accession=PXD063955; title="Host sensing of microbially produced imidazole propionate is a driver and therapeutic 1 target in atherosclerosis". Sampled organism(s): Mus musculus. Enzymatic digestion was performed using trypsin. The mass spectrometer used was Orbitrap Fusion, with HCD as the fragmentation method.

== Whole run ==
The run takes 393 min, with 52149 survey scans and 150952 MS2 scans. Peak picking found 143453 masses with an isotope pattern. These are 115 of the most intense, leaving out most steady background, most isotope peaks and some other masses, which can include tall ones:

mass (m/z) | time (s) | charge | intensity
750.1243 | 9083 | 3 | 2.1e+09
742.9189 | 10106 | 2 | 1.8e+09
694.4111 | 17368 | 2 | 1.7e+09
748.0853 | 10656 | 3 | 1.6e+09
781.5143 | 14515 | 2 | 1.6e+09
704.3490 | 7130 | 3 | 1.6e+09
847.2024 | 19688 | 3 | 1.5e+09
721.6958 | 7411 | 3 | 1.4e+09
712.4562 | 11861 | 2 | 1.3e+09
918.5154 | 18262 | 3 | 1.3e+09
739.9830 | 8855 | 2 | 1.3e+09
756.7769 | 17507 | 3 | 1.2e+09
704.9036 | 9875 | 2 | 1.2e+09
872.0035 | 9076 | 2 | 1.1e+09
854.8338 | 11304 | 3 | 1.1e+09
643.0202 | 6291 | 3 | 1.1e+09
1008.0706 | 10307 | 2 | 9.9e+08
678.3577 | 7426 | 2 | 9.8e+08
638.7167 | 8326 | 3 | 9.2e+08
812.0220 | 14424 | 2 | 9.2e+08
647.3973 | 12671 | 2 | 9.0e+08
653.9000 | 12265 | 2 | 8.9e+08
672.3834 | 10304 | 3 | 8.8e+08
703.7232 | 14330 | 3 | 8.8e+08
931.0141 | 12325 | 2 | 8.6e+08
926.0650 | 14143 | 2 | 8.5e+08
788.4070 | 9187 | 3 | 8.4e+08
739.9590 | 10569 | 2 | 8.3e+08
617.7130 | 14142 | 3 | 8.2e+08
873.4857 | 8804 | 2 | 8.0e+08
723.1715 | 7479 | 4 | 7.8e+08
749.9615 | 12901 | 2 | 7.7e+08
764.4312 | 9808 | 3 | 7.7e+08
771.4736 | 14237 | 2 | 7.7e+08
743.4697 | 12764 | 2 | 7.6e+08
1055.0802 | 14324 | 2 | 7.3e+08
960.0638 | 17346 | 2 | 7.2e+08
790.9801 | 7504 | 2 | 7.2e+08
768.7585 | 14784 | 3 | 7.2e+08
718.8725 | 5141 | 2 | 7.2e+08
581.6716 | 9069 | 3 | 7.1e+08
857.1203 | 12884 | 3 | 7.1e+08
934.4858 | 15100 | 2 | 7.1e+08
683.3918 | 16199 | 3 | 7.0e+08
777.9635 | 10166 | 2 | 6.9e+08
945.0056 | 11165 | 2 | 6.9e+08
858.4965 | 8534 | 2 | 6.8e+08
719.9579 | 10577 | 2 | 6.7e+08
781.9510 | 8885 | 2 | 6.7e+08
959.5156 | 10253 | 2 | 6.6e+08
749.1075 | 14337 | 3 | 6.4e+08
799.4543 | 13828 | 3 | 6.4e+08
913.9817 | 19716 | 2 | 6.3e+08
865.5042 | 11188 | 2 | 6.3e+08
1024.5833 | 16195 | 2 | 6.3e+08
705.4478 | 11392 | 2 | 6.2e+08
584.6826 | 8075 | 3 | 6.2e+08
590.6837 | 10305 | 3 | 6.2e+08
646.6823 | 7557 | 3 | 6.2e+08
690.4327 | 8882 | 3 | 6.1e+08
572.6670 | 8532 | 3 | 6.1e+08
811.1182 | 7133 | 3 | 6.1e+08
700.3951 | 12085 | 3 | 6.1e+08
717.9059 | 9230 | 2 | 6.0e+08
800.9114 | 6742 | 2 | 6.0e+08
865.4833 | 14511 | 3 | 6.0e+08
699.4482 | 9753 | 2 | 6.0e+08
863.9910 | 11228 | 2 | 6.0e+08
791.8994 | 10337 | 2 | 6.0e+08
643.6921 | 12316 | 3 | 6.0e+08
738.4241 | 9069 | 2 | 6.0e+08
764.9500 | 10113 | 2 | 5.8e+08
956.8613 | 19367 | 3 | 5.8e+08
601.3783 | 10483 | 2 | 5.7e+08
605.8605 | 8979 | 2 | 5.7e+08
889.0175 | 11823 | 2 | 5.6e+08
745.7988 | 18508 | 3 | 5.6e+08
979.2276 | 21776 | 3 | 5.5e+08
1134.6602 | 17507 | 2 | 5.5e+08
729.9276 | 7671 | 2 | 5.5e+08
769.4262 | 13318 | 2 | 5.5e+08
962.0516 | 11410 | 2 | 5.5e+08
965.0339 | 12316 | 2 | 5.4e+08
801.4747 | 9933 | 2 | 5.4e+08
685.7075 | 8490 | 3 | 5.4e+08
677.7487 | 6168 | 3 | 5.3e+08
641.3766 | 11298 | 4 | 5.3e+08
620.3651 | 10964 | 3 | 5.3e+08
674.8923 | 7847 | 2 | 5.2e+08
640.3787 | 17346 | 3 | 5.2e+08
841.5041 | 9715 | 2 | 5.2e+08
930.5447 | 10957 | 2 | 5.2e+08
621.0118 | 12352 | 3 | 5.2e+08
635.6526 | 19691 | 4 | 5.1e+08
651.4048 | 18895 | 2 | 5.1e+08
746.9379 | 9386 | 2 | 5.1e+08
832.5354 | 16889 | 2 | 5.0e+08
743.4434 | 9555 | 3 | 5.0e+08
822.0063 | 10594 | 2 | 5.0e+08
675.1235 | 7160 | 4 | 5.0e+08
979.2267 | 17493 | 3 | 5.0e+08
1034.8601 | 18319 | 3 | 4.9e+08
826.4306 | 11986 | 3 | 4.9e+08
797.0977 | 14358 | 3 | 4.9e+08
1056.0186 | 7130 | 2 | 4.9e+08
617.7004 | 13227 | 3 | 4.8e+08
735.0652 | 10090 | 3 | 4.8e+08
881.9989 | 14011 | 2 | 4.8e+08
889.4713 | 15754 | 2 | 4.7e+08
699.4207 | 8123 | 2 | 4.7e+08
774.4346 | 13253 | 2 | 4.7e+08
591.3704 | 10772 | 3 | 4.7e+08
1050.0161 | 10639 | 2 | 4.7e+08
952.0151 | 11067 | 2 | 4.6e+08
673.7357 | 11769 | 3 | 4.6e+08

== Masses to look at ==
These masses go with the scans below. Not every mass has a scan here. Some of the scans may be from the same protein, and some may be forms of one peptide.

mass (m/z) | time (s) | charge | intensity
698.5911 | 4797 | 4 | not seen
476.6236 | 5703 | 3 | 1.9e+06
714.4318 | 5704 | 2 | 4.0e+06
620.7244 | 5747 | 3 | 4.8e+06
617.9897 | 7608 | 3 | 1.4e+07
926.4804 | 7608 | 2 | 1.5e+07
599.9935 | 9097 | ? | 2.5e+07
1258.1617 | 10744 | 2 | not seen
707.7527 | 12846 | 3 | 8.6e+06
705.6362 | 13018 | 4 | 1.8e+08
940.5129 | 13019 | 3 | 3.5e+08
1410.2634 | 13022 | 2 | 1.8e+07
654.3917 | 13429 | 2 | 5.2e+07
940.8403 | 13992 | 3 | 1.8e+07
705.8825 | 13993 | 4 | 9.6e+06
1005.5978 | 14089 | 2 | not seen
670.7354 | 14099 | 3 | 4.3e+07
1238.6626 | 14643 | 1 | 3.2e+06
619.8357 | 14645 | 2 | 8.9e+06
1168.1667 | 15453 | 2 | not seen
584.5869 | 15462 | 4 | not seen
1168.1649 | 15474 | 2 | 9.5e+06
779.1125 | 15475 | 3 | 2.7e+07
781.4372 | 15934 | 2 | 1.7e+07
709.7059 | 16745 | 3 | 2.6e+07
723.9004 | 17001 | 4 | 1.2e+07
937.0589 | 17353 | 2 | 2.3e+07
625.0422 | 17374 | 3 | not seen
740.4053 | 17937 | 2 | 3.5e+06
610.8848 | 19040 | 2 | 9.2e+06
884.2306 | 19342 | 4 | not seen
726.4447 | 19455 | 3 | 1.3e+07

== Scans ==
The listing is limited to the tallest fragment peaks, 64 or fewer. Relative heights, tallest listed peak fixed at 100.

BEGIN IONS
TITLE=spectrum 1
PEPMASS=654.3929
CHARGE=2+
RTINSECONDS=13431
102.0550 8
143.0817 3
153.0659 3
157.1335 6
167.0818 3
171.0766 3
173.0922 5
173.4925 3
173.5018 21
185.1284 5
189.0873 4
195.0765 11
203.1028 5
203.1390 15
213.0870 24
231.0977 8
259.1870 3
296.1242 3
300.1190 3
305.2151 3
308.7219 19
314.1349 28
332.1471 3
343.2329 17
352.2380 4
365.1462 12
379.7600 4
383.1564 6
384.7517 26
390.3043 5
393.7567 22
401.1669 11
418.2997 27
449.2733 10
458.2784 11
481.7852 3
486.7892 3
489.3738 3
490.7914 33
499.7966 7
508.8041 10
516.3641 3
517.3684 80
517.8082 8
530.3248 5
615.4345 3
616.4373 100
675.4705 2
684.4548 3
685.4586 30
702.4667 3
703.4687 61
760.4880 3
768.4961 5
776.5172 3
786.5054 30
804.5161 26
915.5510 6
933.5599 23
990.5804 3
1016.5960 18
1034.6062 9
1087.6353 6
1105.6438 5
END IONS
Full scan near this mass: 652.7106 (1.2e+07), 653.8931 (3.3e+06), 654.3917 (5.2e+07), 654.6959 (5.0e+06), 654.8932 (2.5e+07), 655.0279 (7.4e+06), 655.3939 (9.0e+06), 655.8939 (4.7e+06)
Match: no reliable match

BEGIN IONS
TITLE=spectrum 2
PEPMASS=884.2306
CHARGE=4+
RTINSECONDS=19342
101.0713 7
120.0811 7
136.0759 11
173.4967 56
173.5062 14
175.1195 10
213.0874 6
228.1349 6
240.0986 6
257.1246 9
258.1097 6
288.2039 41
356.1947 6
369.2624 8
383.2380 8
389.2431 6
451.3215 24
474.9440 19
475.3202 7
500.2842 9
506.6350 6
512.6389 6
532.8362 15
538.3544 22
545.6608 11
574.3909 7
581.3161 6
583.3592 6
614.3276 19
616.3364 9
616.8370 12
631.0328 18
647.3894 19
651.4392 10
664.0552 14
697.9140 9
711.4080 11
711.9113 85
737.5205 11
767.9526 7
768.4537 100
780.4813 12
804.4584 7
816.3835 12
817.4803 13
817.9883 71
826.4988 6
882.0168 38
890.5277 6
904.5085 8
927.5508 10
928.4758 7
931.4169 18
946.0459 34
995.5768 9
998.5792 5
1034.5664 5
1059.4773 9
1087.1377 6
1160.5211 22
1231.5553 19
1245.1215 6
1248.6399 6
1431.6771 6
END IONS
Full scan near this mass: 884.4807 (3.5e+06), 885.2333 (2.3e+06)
Match: [+304.2071]-K[+304.2071]PTETQELVQQVLSLATQDSDNPDLR (confidence 0.99)
Peak labels:
mz,ion
101.07,immonium Q
175.12,y1+
213.09,int. PD
228.13,int. VQ
240.10,int. QE-H2O
257.12,int. QQ
258.11,int. QE
288.20,y2+
356.19,int. VQQ
369.26,b1++
500.28,y4+
532.84,b4++
583.36,b5++
614.33,y5+
647.39,b6++
711.91,b7++
737.52,b1+
768.45,b8++
816.38,y7+
817.99,b9++
882.02,b10++
931.42,y8+
946.05,b11++
995.58,b12++
1059.48,y9+
1160.52,y10+
1231.56,y11+
1431.68,y13+
Probably mixed in: [+304.2071]-GIVDQSQQAYQEAFEISK[+304.2071], charge 3, m/z 883.80; its peaks: y1+ 451.32, b2+ 475.32, y2+ 538.35, b3+ 574.39, y3+ 651.44, y4+ 780.48, b5+ 817.48, b6+ 904.51, y5+ 927.55

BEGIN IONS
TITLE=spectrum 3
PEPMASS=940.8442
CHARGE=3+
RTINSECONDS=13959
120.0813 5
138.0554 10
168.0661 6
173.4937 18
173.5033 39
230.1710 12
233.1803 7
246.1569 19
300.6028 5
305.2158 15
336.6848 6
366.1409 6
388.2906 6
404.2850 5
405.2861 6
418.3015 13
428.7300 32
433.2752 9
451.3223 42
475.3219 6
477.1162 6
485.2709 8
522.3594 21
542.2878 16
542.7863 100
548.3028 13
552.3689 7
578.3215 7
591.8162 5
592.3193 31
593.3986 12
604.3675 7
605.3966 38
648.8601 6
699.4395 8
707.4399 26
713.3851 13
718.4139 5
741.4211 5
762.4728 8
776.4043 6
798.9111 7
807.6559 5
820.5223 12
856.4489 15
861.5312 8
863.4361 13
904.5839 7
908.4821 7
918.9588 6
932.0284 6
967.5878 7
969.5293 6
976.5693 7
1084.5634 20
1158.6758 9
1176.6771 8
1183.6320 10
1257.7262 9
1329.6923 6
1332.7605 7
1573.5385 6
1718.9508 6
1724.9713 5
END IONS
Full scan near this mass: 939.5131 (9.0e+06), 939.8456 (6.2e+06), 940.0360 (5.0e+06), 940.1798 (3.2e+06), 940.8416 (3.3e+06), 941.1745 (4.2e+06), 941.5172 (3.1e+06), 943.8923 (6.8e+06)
Match: [+304.2071]-LGEHN[+0.9840]IDVLEGNEQFINAAK[+304.2071] (confidence 0.99)
Peak labels:
mz,ion
120.08,immonium F
305.22,intact tag
418.30,b1+
428.73,b5++
451.32,y1+
475.32,b2+
485.27,b6++
522.36,y2+
542.79,b7++
592.32,b8++
593.40,y3+
604.37,b3+
648.86,b9++
707.44,y4+
713.39,b10++
741.42,b4+
798.91,b12++
820.52,y5+
856.45,b5+
863.44,b13++
918.96,b14-NH3++
967.59,y6+
969.53,b6+
1084.56,b7+
1183.63,b8+
1718.95,y13-H2O+

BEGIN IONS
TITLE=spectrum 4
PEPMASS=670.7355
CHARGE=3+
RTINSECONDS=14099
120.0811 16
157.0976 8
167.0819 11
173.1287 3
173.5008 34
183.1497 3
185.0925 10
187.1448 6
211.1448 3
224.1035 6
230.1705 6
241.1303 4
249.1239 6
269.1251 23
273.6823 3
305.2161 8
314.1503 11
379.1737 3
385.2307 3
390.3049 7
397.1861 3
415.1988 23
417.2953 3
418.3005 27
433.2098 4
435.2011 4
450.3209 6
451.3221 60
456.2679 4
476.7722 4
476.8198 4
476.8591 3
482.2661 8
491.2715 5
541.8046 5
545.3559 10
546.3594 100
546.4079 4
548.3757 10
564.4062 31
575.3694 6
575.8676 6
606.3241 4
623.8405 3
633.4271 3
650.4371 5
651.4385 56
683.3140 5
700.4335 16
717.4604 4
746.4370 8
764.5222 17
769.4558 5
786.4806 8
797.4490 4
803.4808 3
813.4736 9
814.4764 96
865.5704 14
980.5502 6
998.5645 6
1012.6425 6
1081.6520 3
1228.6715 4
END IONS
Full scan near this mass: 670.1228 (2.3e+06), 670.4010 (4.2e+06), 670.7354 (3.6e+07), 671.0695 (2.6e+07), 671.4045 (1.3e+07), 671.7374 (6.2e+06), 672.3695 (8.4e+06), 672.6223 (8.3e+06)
Match: [+304.2071]-IQPGNPSFTLSLK[+304.2071] (confidence 0.99)
Peak labels:
mz,ion
120.08,immonium F
157.10,int. PS-CO
167.08,int. PS-H2O
185.09,int. PS
249.12,int. FT
269.13,int. PGN
305.22,intact tag
390.30,a1+
397.19,int. QPGN
418.30,b1+
433.21,int. PSFT
451.32,y1+
546.36,b2+
564.41,y2+
633.43,y3-H2O+
651.44,y3+
700.43,b4+
764.52,y4+
786.48,a5+
797.45,b5-NH3+
814.48,b5+
865.57,y5+
980.55,b7-H2O+
998.56,b7+
1012.64,y6+
1081.65,y7-H2O+
1228.67,b9-H2O+

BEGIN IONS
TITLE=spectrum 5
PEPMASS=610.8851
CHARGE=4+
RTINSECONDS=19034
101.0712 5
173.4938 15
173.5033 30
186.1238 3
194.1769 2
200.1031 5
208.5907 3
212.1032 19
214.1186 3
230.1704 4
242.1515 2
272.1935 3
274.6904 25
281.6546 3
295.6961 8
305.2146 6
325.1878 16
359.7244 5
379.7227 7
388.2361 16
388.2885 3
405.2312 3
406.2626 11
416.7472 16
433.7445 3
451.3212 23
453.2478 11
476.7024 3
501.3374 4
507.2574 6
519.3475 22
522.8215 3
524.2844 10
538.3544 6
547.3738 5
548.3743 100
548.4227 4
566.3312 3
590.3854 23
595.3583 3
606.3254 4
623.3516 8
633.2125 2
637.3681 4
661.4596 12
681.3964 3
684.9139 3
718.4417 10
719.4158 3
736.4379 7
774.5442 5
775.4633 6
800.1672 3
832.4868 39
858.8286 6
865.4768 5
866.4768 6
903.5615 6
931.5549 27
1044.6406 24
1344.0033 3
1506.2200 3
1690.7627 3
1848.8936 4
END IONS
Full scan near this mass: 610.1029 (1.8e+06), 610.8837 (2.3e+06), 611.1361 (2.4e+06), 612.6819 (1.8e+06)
Match: [+304.2071]-LSNVGGTK[+304.2071]TIPITVK[+304.2071] (confidence 0.45); alternatively [+304.2071]-MDALRLPRRPGVLLPK[+304.2071] (confidence 0.30); alternatively another sequence or form (confidence 0.25)
Different peptides fit this precursor.
Peak labels, assuming the first:
mz,ion
305.21,intact tag
451.32,y1+
538.35,y7++
718.44,b4+
775.46,b5+
832.49,b6+

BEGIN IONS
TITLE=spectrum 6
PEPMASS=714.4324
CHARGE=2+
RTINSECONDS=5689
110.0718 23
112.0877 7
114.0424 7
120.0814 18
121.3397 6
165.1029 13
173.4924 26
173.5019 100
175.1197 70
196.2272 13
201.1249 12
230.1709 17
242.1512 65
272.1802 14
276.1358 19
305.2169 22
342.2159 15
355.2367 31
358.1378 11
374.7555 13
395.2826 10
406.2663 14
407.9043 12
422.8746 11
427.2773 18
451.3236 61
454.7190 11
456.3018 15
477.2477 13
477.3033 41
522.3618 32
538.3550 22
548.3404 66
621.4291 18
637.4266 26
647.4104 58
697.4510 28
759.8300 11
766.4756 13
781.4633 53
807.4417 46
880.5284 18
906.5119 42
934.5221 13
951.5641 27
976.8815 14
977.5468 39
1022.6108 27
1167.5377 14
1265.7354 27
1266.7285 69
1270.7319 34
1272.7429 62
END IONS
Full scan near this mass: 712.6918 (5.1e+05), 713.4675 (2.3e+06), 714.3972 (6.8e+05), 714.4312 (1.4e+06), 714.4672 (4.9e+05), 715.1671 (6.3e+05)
Match: [+304.2071]-TAAVC[+57.0215]VAK[+304.2071] (confidence 0.99)
Peak labels:
mz,ion
242.15,int. AAV
305.22,intact tag
406.27,b1+
451.32,y1+
477.30,b2+
522.36,y2+
548.34,b3+
621.43,y3+
647.41,b4+
781.46,y4+
807.44,b5+
880.53,y5+
906.51,b6+
951.56,y6+
977.55,b7+
1022.61,y7+

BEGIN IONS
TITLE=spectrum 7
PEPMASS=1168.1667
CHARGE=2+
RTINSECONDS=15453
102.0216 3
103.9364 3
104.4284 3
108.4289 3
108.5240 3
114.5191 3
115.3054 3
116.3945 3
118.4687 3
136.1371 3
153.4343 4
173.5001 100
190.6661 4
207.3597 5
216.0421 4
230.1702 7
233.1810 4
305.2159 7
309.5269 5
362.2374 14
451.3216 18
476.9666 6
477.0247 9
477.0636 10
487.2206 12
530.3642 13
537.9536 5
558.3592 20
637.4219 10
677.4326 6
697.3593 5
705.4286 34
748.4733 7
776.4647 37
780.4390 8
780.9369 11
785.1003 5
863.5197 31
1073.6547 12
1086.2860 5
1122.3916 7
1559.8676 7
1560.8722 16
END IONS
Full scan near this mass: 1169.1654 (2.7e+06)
Match: [+304.2071]-GPVFAPPYEPLPESVK[+304.2071] (confidence 0.99)
Peak labels:
mz,ion
305.22,intact tag
362.24,b1+
451.32,y1+
487.22,int. PPYE
530.36,a3+
558.36,b3+
637.42,y3+
677.43,a4+
697.36,int. PPYEPL
705.43,b4+
748.47,a5+
776.46,b5+
780.44,y11++
780.94,y11++ isotope
863.52,y5+
1073.65,y7+
1559.87,y11+

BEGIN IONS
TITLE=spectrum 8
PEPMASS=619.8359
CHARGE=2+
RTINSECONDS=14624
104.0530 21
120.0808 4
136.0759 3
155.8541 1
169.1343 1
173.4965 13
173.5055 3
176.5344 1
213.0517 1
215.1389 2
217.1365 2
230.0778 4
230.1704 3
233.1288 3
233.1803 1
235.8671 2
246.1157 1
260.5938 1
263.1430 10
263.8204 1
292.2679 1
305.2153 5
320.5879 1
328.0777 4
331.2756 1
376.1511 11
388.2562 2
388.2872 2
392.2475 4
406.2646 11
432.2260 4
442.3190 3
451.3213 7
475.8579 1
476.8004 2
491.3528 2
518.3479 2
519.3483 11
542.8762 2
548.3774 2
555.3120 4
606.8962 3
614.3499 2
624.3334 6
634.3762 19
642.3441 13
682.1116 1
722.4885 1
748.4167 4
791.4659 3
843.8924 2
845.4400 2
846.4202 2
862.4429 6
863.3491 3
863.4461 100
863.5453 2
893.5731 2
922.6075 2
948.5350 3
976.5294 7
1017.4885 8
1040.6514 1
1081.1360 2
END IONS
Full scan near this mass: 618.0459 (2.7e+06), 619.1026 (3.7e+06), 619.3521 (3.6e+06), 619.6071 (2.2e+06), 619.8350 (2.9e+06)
Match: [+304.2071]-TLDNDIML (confidence 0.99)
Peak labels:
mz,ion
104.05,immonium M
230.08,int. DN
263.14,y2+
305.22,intact tag
406.26,b1+
491.35,a2+
519.35,b2+
634.38,b3+
748.42,b4+
845.44,b5-H2O+
846.42,b5-NH3+
863.45,b5+
948.54,a6+
976.53,b6+

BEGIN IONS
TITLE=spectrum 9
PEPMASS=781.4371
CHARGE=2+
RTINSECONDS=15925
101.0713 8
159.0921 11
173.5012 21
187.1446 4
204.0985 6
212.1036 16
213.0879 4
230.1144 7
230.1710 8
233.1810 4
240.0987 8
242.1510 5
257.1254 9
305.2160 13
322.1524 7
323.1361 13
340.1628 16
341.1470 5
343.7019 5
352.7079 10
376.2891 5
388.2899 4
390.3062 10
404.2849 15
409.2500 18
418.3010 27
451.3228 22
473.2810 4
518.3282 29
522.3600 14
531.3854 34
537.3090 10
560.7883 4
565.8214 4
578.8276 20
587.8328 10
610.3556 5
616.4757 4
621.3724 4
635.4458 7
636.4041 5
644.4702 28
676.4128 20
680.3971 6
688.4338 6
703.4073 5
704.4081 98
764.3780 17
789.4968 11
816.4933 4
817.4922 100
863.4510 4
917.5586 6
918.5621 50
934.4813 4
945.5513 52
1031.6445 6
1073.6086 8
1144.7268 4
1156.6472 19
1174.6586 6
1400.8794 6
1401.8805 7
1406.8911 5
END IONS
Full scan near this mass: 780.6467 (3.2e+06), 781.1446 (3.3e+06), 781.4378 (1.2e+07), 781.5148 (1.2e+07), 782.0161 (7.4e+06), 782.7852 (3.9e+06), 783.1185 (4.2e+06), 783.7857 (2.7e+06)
Match: [+304.2071]-VNWIQQTIAAN (confidence 0.99)
Peak labels:
mz,ion
101.07,immonium Q
159.09,immonium W
204.10,y2+
212.10,int. QT-H2O
230.11,int. QT
242.15,int. IQ
257.13,y3-H2O+
305.22,intact tag
376.29,a1+
404.28,b1+
518.33,b2+
676.41,a3+
704.41,b3+
789.50,a4+
817.49,b4+
917.56,a5+
945.55,b5+
1073.61,b6+
1156.65,b7-H2O+
1174.66,b7+

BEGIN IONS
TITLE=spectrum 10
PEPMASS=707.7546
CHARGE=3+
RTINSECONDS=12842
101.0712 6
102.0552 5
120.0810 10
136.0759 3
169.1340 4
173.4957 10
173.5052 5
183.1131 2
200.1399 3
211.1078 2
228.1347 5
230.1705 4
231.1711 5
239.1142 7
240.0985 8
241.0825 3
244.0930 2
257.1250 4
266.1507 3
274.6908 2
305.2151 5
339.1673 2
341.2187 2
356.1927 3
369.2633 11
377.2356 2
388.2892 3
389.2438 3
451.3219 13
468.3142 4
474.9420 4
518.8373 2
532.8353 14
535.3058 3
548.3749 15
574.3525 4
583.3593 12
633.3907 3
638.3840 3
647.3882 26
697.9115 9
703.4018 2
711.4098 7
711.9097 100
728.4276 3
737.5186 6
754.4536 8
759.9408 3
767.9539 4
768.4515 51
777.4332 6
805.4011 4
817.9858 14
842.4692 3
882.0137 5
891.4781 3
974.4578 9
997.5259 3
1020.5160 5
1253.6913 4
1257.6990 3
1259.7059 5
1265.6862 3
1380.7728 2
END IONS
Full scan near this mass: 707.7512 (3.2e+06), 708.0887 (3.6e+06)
Compared with scan 2, this peptide measures about 1412.65 Da lighter. Shared peaks include scan 2's b1++, b4++, b5++, b6++, b7++, b8++, b9++ and b10++.
Match: [+304.2071]-K[+304.2071]PTETQELVQQVL (confidence 0.99)
Peak labels:
mz,ion
101.07,immonium Q
102.06,immonium E
200.14,int. VQ-CO
228.13,int. VQ
231.17,y2+
257.13,int. QQ
305.22,intact tag
341.22,y3-H2O+
356.19,int. VQQ
369.26,b1++
468.31,b3++
532.84,b4++
574.35,b5-H2O++
583.36,b5++
638.38,b6-H2O++
647.39,b6++
703.40,b7-NH3++
711.91,b7++
737.52,b1+
759.94,b8-NH3++
768.45,b8++
817.99,b9++
882.01,b10++

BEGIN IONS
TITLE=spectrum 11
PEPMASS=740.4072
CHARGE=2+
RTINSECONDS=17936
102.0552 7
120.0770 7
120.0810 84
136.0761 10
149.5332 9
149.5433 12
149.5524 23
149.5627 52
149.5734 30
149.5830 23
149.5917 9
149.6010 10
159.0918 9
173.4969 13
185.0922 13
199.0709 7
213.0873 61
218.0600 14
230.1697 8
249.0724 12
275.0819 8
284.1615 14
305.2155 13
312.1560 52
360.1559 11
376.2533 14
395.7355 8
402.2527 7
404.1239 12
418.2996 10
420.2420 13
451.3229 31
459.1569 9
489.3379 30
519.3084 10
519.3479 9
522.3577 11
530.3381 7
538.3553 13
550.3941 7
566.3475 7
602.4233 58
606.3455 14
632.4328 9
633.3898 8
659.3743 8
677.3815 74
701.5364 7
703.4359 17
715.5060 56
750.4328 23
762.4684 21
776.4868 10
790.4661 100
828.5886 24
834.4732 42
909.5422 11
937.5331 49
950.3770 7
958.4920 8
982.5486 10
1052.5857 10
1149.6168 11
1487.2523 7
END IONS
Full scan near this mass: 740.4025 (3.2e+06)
Match: [+304.2071]-DVSALFPDVVN (confidence 0.99)
Peak labels:
mz,ion
120.08,immonium F
305.22,intact tag
312.16,int. PDV
360.16,int. FPD
420.24,b1+
519.31,b2+
606.35,b3+
659.37,b4-H2O+
677.38,b4+
762.47,a5+
790.47,b5+
909.54,a6+
937.53,b6+
1149.62,b8+

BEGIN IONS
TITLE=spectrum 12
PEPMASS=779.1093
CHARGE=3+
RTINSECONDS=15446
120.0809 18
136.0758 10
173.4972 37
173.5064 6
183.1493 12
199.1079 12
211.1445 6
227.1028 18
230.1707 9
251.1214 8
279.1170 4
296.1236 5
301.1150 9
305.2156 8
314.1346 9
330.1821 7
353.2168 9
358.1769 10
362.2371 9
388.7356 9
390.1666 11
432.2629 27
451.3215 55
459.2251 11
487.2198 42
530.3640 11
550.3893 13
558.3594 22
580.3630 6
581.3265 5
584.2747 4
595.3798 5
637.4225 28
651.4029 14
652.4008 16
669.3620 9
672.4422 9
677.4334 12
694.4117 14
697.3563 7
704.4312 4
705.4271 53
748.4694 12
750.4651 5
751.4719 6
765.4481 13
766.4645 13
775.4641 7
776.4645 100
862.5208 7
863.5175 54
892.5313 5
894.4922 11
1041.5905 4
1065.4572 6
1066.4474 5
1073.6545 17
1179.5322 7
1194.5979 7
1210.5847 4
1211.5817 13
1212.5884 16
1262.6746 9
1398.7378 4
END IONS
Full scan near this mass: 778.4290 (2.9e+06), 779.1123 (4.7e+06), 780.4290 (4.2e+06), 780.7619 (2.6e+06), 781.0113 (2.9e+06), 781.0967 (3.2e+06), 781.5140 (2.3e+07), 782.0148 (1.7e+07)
The same neutral mass as scan 7, in a different charge state and at about the same time. The peaks in common include scan 7's b1+, b3+, b4+, b5+, y1+, y3+, y5+ and y7+.
Match: [+304.2071]-GPVFAPPYEPLPESVK[+304.2071] (confidence 0.99)
Peak labels:
mz,ion
120.08,immonium F
136.08,immonium Y
183.15,int. PL-CO
199.11,int. EP-CO
211.14,int. PL
227.10,int. EP
296.12,int. PES-H2O
305.22,intact tag
314.13,int. PES
358.18,int. PPY
362.24,b1+
390.17,int. PYE
432.26,y5++
451.32,y1+
487.22,int. PPYE
530.36,a3+
550.39,y2+
558.36,b3+
584.27,int. PPYEP
637.42,y3+
677.43,a4+
697.36,int. PPYEPL
705.43,b4+
748.47,a5+
766.46,y4+
776.46,b5+
863.52,y5+
1073.65,y7+
1262.67,b9+

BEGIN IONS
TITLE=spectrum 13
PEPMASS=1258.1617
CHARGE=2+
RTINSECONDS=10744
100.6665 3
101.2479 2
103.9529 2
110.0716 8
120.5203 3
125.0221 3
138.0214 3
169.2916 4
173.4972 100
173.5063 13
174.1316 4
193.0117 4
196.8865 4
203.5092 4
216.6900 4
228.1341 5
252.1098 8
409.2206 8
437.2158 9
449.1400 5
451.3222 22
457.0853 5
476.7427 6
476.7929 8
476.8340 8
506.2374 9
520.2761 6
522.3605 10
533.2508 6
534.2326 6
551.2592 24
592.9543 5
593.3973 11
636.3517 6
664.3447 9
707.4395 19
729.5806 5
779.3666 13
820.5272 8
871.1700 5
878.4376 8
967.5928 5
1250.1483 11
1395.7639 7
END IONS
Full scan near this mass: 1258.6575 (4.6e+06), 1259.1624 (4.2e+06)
Relative to scan 3, the neutral mass is about 305.20 Da lighter. Shared peaks include scan 3's y1+, y2+, y3+, y4+, y5+ and y6+. Shifted by that mass: that scan's b5+ to 551.26, b7+ to 779.37, b8+ to 878.44.
Match: LGEHNIDVLEGNEQFINAAK[+304.2071] (confidence 0.99)
Peak labels:
mz,ion
110.07,immonium H
409.22,a4+
437.22,b4+
451.32,y1+
522.36,y2+
533.25,b5-H2O+
534.23,b5-NH3+
551.26,b5+
593.40,y3+
636.35,a6+
664.34,b6+
707.44,y4+
779.37,b7+
820.53,y5+
878.44,b8+
967.59,y6+
1395.76,y10+

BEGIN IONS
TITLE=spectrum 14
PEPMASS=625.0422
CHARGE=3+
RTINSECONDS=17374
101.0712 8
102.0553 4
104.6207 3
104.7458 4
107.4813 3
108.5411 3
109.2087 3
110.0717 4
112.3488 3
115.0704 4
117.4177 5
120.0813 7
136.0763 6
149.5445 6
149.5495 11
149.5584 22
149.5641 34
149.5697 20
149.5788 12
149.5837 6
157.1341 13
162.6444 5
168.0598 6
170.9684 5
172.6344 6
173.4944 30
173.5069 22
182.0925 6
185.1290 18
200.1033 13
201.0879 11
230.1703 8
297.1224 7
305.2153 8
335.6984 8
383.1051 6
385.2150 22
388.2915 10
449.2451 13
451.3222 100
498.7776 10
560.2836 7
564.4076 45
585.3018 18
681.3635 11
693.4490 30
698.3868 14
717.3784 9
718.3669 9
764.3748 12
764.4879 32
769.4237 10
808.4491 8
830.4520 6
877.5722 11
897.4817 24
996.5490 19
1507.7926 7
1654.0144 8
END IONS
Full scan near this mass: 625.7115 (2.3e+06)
Match: LASQANIAQVLAELK[+304.2071] (confidence 0.99)
Peak labels:
mz,ion
101.07,immonium Q
102.06,immonium E
157.13,a2+
185.13,b2+
200.10,int. QA
201.09,int. AE
305.22,intact tag
451.32,y1+
564.41,y2+
585.30,b6+
681.36,b7-NH3+
693.45,y3+
698.39,b7+
764.49,y4+
769.42,b8+
877.57,y5+
897.48,b9+
996.55,b10+

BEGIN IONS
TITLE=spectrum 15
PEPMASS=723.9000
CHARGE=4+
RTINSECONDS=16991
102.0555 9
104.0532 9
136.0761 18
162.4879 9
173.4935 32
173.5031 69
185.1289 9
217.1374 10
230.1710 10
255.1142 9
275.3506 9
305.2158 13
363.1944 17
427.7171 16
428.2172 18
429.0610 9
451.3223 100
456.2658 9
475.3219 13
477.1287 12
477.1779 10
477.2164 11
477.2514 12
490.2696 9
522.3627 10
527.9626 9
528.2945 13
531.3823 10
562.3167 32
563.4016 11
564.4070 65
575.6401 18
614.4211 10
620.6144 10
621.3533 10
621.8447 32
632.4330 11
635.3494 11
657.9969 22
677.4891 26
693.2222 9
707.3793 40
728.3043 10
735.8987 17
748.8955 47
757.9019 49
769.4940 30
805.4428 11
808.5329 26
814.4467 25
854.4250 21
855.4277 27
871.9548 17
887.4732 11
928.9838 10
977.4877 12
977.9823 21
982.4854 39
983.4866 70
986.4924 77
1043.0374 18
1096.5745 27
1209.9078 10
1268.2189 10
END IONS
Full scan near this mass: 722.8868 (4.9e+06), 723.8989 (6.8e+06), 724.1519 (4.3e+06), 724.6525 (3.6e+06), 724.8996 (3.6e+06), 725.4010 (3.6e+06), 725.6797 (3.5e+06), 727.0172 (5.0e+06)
Match: [+304.2071]-IITHPNFN[+0.9840]GNTLDNDIMLIK[+304.2071] (confidence 0.75); alternatively [+304.2071]-IITHPN[+0.9840]FNGNTLDNDIMLIK[+304.2071] (confidence 0.15); alternatively [+304.2071]-IITHPNFNGN[+0.9840]TLDNDIMLIK[+304.2071] (confidence 0.10)
The peaks do not settle the modification site.
Peak labels, assuming the first:
mz,ion
104.05,immonium M
305.22,intact tag
451.32,y1+
531.38,b2+
564.41,y2+
614.42,b3-H2O+
621.84,b8++
632.43,b3+
677.49,y3+
707.38,b10++
748.90,b11-H2O++
757.90,b11++
769.49,b4+
805.44,b12-H2O++
808.53,y4+
814.45,b12++
871.95,b13++
928.98,b14++
977.49,b15-H2O++
977.98,b15-NH3++
986.49,b15++
1043.04,b16++

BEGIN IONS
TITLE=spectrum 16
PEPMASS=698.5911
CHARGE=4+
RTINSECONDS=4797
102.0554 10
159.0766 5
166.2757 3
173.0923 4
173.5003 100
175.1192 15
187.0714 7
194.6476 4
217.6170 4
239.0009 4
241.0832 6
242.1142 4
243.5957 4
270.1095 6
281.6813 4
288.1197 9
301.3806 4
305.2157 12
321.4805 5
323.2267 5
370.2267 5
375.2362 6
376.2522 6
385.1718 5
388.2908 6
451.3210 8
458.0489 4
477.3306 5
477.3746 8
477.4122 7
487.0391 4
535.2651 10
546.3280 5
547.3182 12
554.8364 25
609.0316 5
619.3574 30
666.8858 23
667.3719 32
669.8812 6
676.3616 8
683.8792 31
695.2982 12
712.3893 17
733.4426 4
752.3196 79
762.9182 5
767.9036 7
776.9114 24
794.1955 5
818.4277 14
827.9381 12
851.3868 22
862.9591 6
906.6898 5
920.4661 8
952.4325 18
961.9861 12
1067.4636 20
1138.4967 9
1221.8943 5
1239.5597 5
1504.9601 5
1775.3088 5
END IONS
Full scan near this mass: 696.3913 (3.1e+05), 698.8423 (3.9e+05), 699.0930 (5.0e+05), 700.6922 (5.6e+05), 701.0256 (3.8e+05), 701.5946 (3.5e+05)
Match: [+304.2071]-AGNEK[+304.2071]EEGETADTVGC[+57.0215]C[+57.0215]SLR (confidence 0.99)
Peak labels:
mz,ion
102.06,immonium E
159.08,int. EG-CO
173.09,int. TA
175.12,y1+
187.07,int. EG
270.11,int. GET-H2O
288.12,int. GET
305.22,intact tag
375.24,y3+
376.25,b1+
535.27,y4+
546.33,b5-NH3++
547.32,b3+
554.84,b5++
619.36,b6++
676.36,b4+
683.88,b7++
695.30,y5+
712.39,b8++
752.32,y6+
767.90,b9-H2O++
776.91,b9++
818.43,b10-H2O++
851.39,y7+
862.96,b11++
920.47,b12++
952.43,y8+
961.99,b13-H2O++
1067.46,y9+
1138.50,y10+
1239.56,y11+

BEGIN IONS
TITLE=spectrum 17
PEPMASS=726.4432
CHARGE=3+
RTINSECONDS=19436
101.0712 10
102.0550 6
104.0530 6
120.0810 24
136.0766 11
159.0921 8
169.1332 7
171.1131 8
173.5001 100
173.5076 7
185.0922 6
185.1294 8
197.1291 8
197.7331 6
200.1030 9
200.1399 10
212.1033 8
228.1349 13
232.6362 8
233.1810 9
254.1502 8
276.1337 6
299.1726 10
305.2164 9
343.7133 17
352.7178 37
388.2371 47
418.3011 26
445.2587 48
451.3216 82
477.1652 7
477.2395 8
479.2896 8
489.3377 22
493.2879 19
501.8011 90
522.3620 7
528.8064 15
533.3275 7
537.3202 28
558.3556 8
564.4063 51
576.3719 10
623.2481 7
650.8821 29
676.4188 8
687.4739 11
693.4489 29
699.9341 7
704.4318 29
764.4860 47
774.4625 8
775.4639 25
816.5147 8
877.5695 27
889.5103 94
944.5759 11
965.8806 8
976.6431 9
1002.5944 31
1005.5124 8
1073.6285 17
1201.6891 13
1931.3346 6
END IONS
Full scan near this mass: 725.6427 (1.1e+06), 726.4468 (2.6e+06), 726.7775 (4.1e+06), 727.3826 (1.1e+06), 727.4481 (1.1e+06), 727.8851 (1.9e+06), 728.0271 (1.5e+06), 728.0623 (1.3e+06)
Against scan 14, the neutral mass is about 304.20 Da heavier. The peaks in common include scan 14's y1+, y2+, y3+, y4+ and y5+. Shifted by that mass: scan 14's b2+ to 489.34, b6+ to 889.51, b7+ to 1002.59, b8+ to 1073.63, b9+ to 1201.69.
Match: [+304.2071]-LASQANIAQVLAELK[+304.2071] (confidence 0.99)
Peak labels:
mz,ion
101.07,immonium Q
102.06,immonium E
185.13,int. IA
200.10,int. QA
200.14,int. NI-CO
228.13,int. NI
299.17,int. ANI
305.22,intact tag
418.30,b1+
451.32,y1+
489.34,b2+
558.36,b3-H2O+
564.41,y2+
576.37,b3+
676.42,y3-NH3+
693.45,y3+
704.43,b4+
764.49,y4+
775.46,b5+
877.57,y5+
889.51,b6+
976.64,y6+
1002.59,b7+
1073.63,b8+
1201.69,b9+

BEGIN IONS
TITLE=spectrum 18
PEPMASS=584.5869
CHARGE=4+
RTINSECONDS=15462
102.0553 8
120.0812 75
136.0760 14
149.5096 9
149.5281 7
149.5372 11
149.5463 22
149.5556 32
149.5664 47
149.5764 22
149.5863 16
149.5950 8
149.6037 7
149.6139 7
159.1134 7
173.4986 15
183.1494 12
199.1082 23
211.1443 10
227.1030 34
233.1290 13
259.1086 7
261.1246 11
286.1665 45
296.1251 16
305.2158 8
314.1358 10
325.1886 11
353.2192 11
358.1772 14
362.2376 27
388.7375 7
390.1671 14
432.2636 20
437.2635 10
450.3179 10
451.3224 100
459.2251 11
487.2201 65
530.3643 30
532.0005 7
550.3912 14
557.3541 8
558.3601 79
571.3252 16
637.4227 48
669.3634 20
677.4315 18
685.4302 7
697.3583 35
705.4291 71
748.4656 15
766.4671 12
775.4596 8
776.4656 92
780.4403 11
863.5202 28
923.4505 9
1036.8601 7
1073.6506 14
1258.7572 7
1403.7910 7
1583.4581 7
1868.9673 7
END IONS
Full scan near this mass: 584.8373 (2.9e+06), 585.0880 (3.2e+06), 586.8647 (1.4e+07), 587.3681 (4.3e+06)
Same neutral mass as scan 7, in a different charge state and at about the same time. Recurring here: scan 7's b3+, b4+, b5+, y1+, y3+, y5+, y7+ and y11++.
Match: [+304.2071]-GPVFAPPYEPLPESVK[+304.2071] (confidence 0.99)
Peak labels:
mz,ion
102.06,immonium E
120.08,immonium F
136.08,immonium Y
183.15,int. PL-CO
199.11,int. EP-CO
211.14,int. PL
227.10,int. EP
233.13,int. PY-CO
261.12,int. PY
296.13,int. PES-H2O
305.22,intact tag
314.14,int. PES
358.18,int. PPY
362.24,b1+
390.17,int. PYE
432.26,y5++
451.32,y1+
487.22,int. PPYE
530.36,a3+
550.39,y2+
558.36,b3+
637.42,y3+
677.43,a4+
697.36,int. PPYEPL
705.43,b4+
766.47,y4+
776.47,b5+
780.44,y11++
863.52,y5+
1073.65,y7+

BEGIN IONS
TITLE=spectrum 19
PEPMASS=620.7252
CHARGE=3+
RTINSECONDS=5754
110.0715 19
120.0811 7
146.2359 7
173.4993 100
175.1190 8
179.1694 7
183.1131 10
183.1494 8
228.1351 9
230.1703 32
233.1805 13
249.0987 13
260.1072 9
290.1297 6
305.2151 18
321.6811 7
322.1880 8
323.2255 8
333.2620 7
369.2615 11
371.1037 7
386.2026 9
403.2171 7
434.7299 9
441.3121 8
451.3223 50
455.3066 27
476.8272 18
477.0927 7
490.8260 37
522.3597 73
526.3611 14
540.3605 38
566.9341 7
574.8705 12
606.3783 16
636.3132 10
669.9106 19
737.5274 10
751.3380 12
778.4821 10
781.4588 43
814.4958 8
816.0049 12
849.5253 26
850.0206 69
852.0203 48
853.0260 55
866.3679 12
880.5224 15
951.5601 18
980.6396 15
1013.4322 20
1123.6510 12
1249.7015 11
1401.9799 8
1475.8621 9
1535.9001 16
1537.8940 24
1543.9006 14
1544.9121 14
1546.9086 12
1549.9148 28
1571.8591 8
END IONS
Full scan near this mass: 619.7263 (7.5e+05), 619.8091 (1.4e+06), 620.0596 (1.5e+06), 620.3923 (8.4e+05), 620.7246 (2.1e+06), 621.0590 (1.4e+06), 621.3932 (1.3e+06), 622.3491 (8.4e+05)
Against scan 6, the neutral mass is about 432.30 Da heavier. Recurring here: scan 6's y1+, y2+, y4+, y5+ and y6+. Moved by the same mass: scan 6's b3+ to 980.64 (b4+ here).
Match: [+304.2071]-K[+304.2071]TAAVC[+57.0215]VAK[+304.2071] (confidence 0.99)
Peak labels:
mz,ion
305.22,intact tag
369.26,b1++
451.32,y1+
455.31,b3++
490.83,b4++
522.36,y2+
540.36,b5++
669.91,b7++
737.53,b1+
781.46,y4+
880.52,y5+
951.56,y6+
980.64,b4+
1123.65,y8+

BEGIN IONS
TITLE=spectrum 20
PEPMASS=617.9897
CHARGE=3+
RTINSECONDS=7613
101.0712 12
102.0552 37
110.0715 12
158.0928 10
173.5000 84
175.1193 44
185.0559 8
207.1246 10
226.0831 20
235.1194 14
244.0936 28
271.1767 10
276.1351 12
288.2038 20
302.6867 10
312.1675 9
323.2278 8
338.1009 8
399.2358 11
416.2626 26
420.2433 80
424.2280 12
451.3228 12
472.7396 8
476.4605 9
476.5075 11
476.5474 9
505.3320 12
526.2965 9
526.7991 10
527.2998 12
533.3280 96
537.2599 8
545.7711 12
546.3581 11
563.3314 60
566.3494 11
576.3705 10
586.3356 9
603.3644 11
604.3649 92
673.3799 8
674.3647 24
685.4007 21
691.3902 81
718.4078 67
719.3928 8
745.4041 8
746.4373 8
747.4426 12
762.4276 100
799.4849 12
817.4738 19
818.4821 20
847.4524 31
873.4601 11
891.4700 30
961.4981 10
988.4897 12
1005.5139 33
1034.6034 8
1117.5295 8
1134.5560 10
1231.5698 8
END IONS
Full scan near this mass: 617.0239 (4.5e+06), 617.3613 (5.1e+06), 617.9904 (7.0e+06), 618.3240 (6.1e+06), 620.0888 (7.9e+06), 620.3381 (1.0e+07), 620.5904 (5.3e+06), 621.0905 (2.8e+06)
Match: [+304.2071]-DIANENEAQFQIR (confidence 0.99)
Peak labels:
mz,ion
101.07,immonium Q
102.06,immonium E
158.09,y1-NH3+
175.12,y1+
226.08,int. NE-H2O
244.09,int. NE
271.18,y2-NH3+
276.14,int. QF
288.20,y2+
399.24,y3-NH3+
416.26,y3+
420.24,b1+
505.33,a2+
533.33,b2+
563.33,y4+
576.37,a3+
604.36,b3+
674.36,y5-NH3+
691.39,y5+
718.41,b4+
745.40,y6-NH3+
762.43,y6+
847.45,b5+
873.46,y7-H2O+
891.47,y7+
961.50,b6+
988.49,y8-NH3+
1005.51,y8+
1117.53,y9-NH3+
1134.56,y9+
1231.57,y10-NH3+
Probably mixed in: [+304.2071]-LQAEAPHIVVGTPGR, charge 3, m/z 617.03; its peaks: b2+ 546.36, y6+ 586.34, y7+ 685.40, b4+ 746.44, b5+ 817.47

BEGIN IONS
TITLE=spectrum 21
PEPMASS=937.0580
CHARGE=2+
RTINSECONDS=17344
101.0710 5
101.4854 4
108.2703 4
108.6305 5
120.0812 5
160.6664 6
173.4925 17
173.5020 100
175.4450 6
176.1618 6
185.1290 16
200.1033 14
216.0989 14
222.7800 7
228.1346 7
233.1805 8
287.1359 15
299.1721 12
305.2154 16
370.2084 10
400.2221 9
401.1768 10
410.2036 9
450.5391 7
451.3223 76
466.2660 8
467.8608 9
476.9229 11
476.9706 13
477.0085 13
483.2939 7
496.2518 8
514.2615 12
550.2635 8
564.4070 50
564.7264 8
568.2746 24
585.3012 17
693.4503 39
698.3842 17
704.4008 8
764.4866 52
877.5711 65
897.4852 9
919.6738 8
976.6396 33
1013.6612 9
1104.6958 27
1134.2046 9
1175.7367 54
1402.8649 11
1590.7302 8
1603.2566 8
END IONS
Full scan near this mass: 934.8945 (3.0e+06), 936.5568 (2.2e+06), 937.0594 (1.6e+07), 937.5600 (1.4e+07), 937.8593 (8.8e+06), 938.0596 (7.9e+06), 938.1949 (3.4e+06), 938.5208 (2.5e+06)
Same neutral mass as scan 14, in a different charge state. Recurring here: scan 14's b6+, b7+, b9+, y1+, y2+, y3+, y4+ and y5+.
Match: LASQANIAQVLAELK[+304.2071] (confidence 0.99)
Peak labels:
mz,ion
101.07,immonium Q
185.13,b2+
200.10,int. QA
216.10,int. SQ
228.13,int. NI
287.14,int. ASQ
299.17,int. ANI
305.22,intact tag
370.21,int. ANIA
400.22,b4+
401.18,int. SQAN
451.32,y1+
564.41,y2+
568.27,b6-NH3+
585.30,b6+
693.45,y3+
698.38,b7+
764.49,y4+
877.57,y5+
897.49,b9+
976.64,y6+
1104.70,y7+
1175.74,y8+
1402.86,y10+

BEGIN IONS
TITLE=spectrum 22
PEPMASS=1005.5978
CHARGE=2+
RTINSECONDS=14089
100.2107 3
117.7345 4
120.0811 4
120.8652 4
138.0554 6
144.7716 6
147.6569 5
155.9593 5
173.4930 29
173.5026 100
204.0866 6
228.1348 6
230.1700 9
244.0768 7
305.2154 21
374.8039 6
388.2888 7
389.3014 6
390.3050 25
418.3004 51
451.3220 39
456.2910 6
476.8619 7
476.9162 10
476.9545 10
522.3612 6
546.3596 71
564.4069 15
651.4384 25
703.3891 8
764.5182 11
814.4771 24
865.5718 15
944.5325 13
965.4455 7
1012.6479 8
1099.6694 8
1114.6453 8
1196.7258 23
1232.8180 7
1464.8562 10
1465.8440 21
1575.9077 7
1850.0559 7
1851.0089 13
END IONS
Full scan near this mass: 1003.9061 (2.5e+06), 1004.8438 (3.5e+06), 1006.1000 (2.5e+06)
Same neutral mass as scan 4, at another charge and at about the same time. Recurring here: scan 4's b2+, b5+, y1+, y2+, y3+, y4+, y5+ and y6+.
Match: [+304.2071]-IQPGNPSFTLSLK[+304.2071] (confidence 0.99)
Peak labels:
mz,ion
120.08,immonium F
305.22,intact tag
390.31,a1+
418.30,b1+
451.32,y1+
546.36,b2+
564.41,y2+
651.44,y3+
764.52,y4+
814.48,b5+
865.57,y5+
1012.65,y6+
1099.67,y7+
1196.73,y8+
1464.86,y11+

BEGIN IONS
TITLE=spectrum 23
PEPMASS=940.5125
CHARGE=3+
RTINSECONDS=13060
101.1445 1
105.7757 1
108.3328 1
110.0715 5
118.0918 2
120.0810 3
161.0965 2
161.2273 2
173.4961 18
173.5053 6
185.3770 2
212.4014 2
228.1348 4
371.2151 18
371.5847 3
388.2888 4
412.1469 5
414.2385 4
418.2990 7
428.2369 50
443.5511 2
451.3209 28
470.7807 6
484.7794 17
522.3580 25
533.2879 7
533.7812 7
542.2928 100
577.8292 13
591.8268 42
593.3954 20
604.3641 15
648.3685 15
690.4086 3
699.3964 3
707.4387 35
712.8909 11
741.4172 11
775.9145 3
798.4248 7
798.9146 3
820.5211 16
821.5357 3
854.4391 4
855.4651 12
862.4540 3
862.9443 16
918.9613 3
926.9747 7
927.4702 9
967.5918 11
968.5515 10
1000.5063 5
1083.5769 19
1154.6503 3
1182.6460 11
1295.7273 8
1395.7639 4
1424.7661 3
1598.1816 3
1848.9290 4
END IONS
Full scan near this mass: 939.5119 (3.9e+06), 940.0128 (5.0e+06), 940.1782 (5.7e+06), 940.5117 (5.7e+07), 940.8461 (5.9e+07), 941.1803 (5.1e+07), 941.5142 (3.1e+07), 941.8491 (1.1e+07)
Relative to scan 13, the neutral mass is about 304.21 Da heavier. Shared peaks include scan 13's y1+, y2+, y3+, y4+, y5+, y6+ and y10+. Shifted by that mass: that scan's b4+ to 741.42, b5+ to 855.47, b6+ to 968.55, b7+ to 1083.58, b8+ to 1182.65.
Match: [+304.2071]-LGEHNIDVLEGNEQFINAAK[+304.2071] (confidence 0.99)
Peak labels:
mz,ion
110.07,immonium H
120.08,immonium F
228.13,int. NI
371.22,b4++
418.30,b1+
428.24,b5++
451.32,y1+
484.78,b6++
522.36,y2+
533.29,b7-H2O++
533.78,b7-NH3++
542.29,b7++
591.83,b8++
593.40,y3+
604.36,b3+
648.37,b9++
690.41,y4-NH3+
707.44,y4+
712.89,b10++
741.42,b4+
798.42,b12++
820.52,y5+
854.44,b13-NH3++
855.47,b5+
862.94,b13++
926.97,b14++
927.47,b14++ isotope
967.59,y6+
968.55,b6+
1000.51,b15++
1083.58,b7+
1154.65,a8+
1182.65,b8+
1295.73,b9+
1395.76,y10+
1424.77,b10+

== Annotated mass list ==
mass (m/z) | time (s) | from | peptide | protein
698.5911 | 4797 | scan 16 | [+304.2071]-AGNEK[+304.2071]EEGETADTVGC[+57.0215]C[+57.0215]SLR | Top1
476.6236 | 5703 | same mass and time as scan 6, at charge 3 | [+304.2071]-TAAVC[+57.0215]VAK[+304.2071] | Ap1b1 (or a close relative)
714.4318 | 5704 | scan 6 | [+304.2071]-TAAVC[+57.0215]VAK[+304.2071] | Ap1b1 (or a close relative)
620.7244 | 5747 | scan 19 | [+304.2071]-K[+304.2071]TAAVC[+57.0215]VAK[+304.2071] | Ap1b1 (or a close relative)
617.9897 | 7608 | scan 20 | [+304.2071]-DIANENEAQFQIR | Ap1b1
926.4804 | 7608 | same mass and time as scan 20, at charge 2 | [+304.2071]-DIANENEAQFQIR | Ap1b1
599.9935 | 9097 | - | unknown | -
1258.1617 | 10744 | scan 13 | LGEHNIDVLEGNEQFINAAK[+304.2071] | Trypsin (P00761) of Sus scrofa, a contaminant
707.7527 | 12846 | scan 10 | [+304.2071]-K[+304.2071]PTETQELVQQVL | Ap1b1
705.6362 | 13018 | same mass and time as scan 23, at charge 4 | [+304.2071]-LGEHNIDVLEGNEQFINAAK[+304.2071] | Trypsin (P00761) of Sus scrofa, a contaminant
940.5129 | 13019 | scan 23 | [+304.2071]-LGEHNIDVLEGNEQFINAAK[+304.2071] | Trypsin (P00761) of Sus scrofa, a contaminant
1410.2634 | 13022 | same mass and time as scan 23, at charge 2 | [+304.2071]-LGEHNIDVLEGNEQFINAAK[+304.2071] | Trypsin (P00761) of Sus scrofa, a contaminant
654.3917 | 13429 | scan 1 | unknown | -
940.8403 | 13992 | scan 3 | [+304.2071]-LGEHN[+0.9840]IDVLEGNEQFINAAK[+304.2071] | Trypsin (P00761) of Sus scrofa, a contaminant
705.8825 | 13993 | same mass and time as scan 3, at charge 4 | [+304.2071]-LGEHN[+0.9840]IDVLEGNEQFINAAK[+304.2071] | Trypsin (P00761) of Sus scrofa, a contaminant
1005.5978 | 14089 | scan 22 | [+304.2071]-IQPGNPSFTLSLK[+304.2071] | Ap1b1
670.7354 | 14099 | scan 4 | [+304.2071]-IQPGNPSFTLSLK[+304.2071] | Ap1b1
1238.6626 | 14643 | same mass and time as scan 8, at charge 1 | [+304.2071]-TLDNDIML | Trypsin (P00761) of Sus scrofa, a contaminant
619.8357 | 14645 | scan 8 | [+304.2071]-TLDNDIML | Trypsin (P00761) of Sus scrofa, a contaminant
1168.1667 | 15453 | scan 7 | [+304.2071]-GPVFAPPYEPLPESVK[+304.2071] | Top1
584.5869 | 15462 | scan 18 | [+304.2071]-GPVFAPPYEPLPESVK[+304.2071] | Top1
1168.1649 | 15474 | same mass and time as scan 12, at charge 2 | [+304.2071]-GPVFAPPYEPLPESVK[+304.2071] | Top1
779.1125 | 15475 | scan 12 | [+304.2071]-GPVFAPPYEPLPESVK[+304.2071] | Top1
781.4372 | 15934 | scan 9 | [+304.2071]-VNWIQQTIAAN | Trypsin (P00761) of Sus scrofa, a contaminant
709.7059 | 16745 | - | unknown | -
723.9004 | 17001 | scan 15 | [+304.2071]-IITHPNFN[+0.9840]GNTLDNDIMLIK[+304.2071] (site uncertain) | Trypsin (P00761) of Sus scrofa, a contaminant
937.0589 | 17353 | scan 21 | LASQANIAQVLAELK[+304.2071] | Ap1b1 (or a close relative)
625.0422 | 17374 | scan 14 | LASQANIAQVLAELK[+304.2071] | Ap1b1 (or a close relative)
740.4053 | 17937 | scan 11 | [+304.2071]-DVSALFPDVVN | Ap1b1
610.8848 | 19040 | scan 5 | [+304.2071]-LSNVGGTK[+304.2071]TIPITVK[+304.2071] (only a guess) | Ttn, if the peptide is right
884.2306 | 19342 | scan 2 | [+304.2071]-K[+304.2071]PTETQELVQQVLSLATQDSDNPDLR | Ap1b1
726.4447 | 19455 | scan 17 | [+304.2071]-LASQANIAQVLAELK[+304.2071] | Ap1b1 (or a close relative)

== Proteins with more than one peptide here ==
- Scans 2, 4, 6, 10, 11, 14, 17, 19, 20, 21 and 22: 8 peptides of AP-1 complex subunit beta-1 (Ap1b1, O35643). These scans cover residues 46-56, 139-147, 345-359, 495-520, 849-861 and 911-923 of its 943 residues. 3 of the peptides could also come from a close relative.
- Scans 3, 8, 9, 13, 15 and 23: 4 peptides of Trypsin (P00761, Sus scrofa), a common contaminant. These scans cover residues 58-97 and 221-231 of its 231 residues.
- Scans 7, 12, 16 and 18: 2 peptides of DNA topoisomerase 1 (Top1, Q04750). These scans cover residues 226-241 and 491-510 of its 767 residues.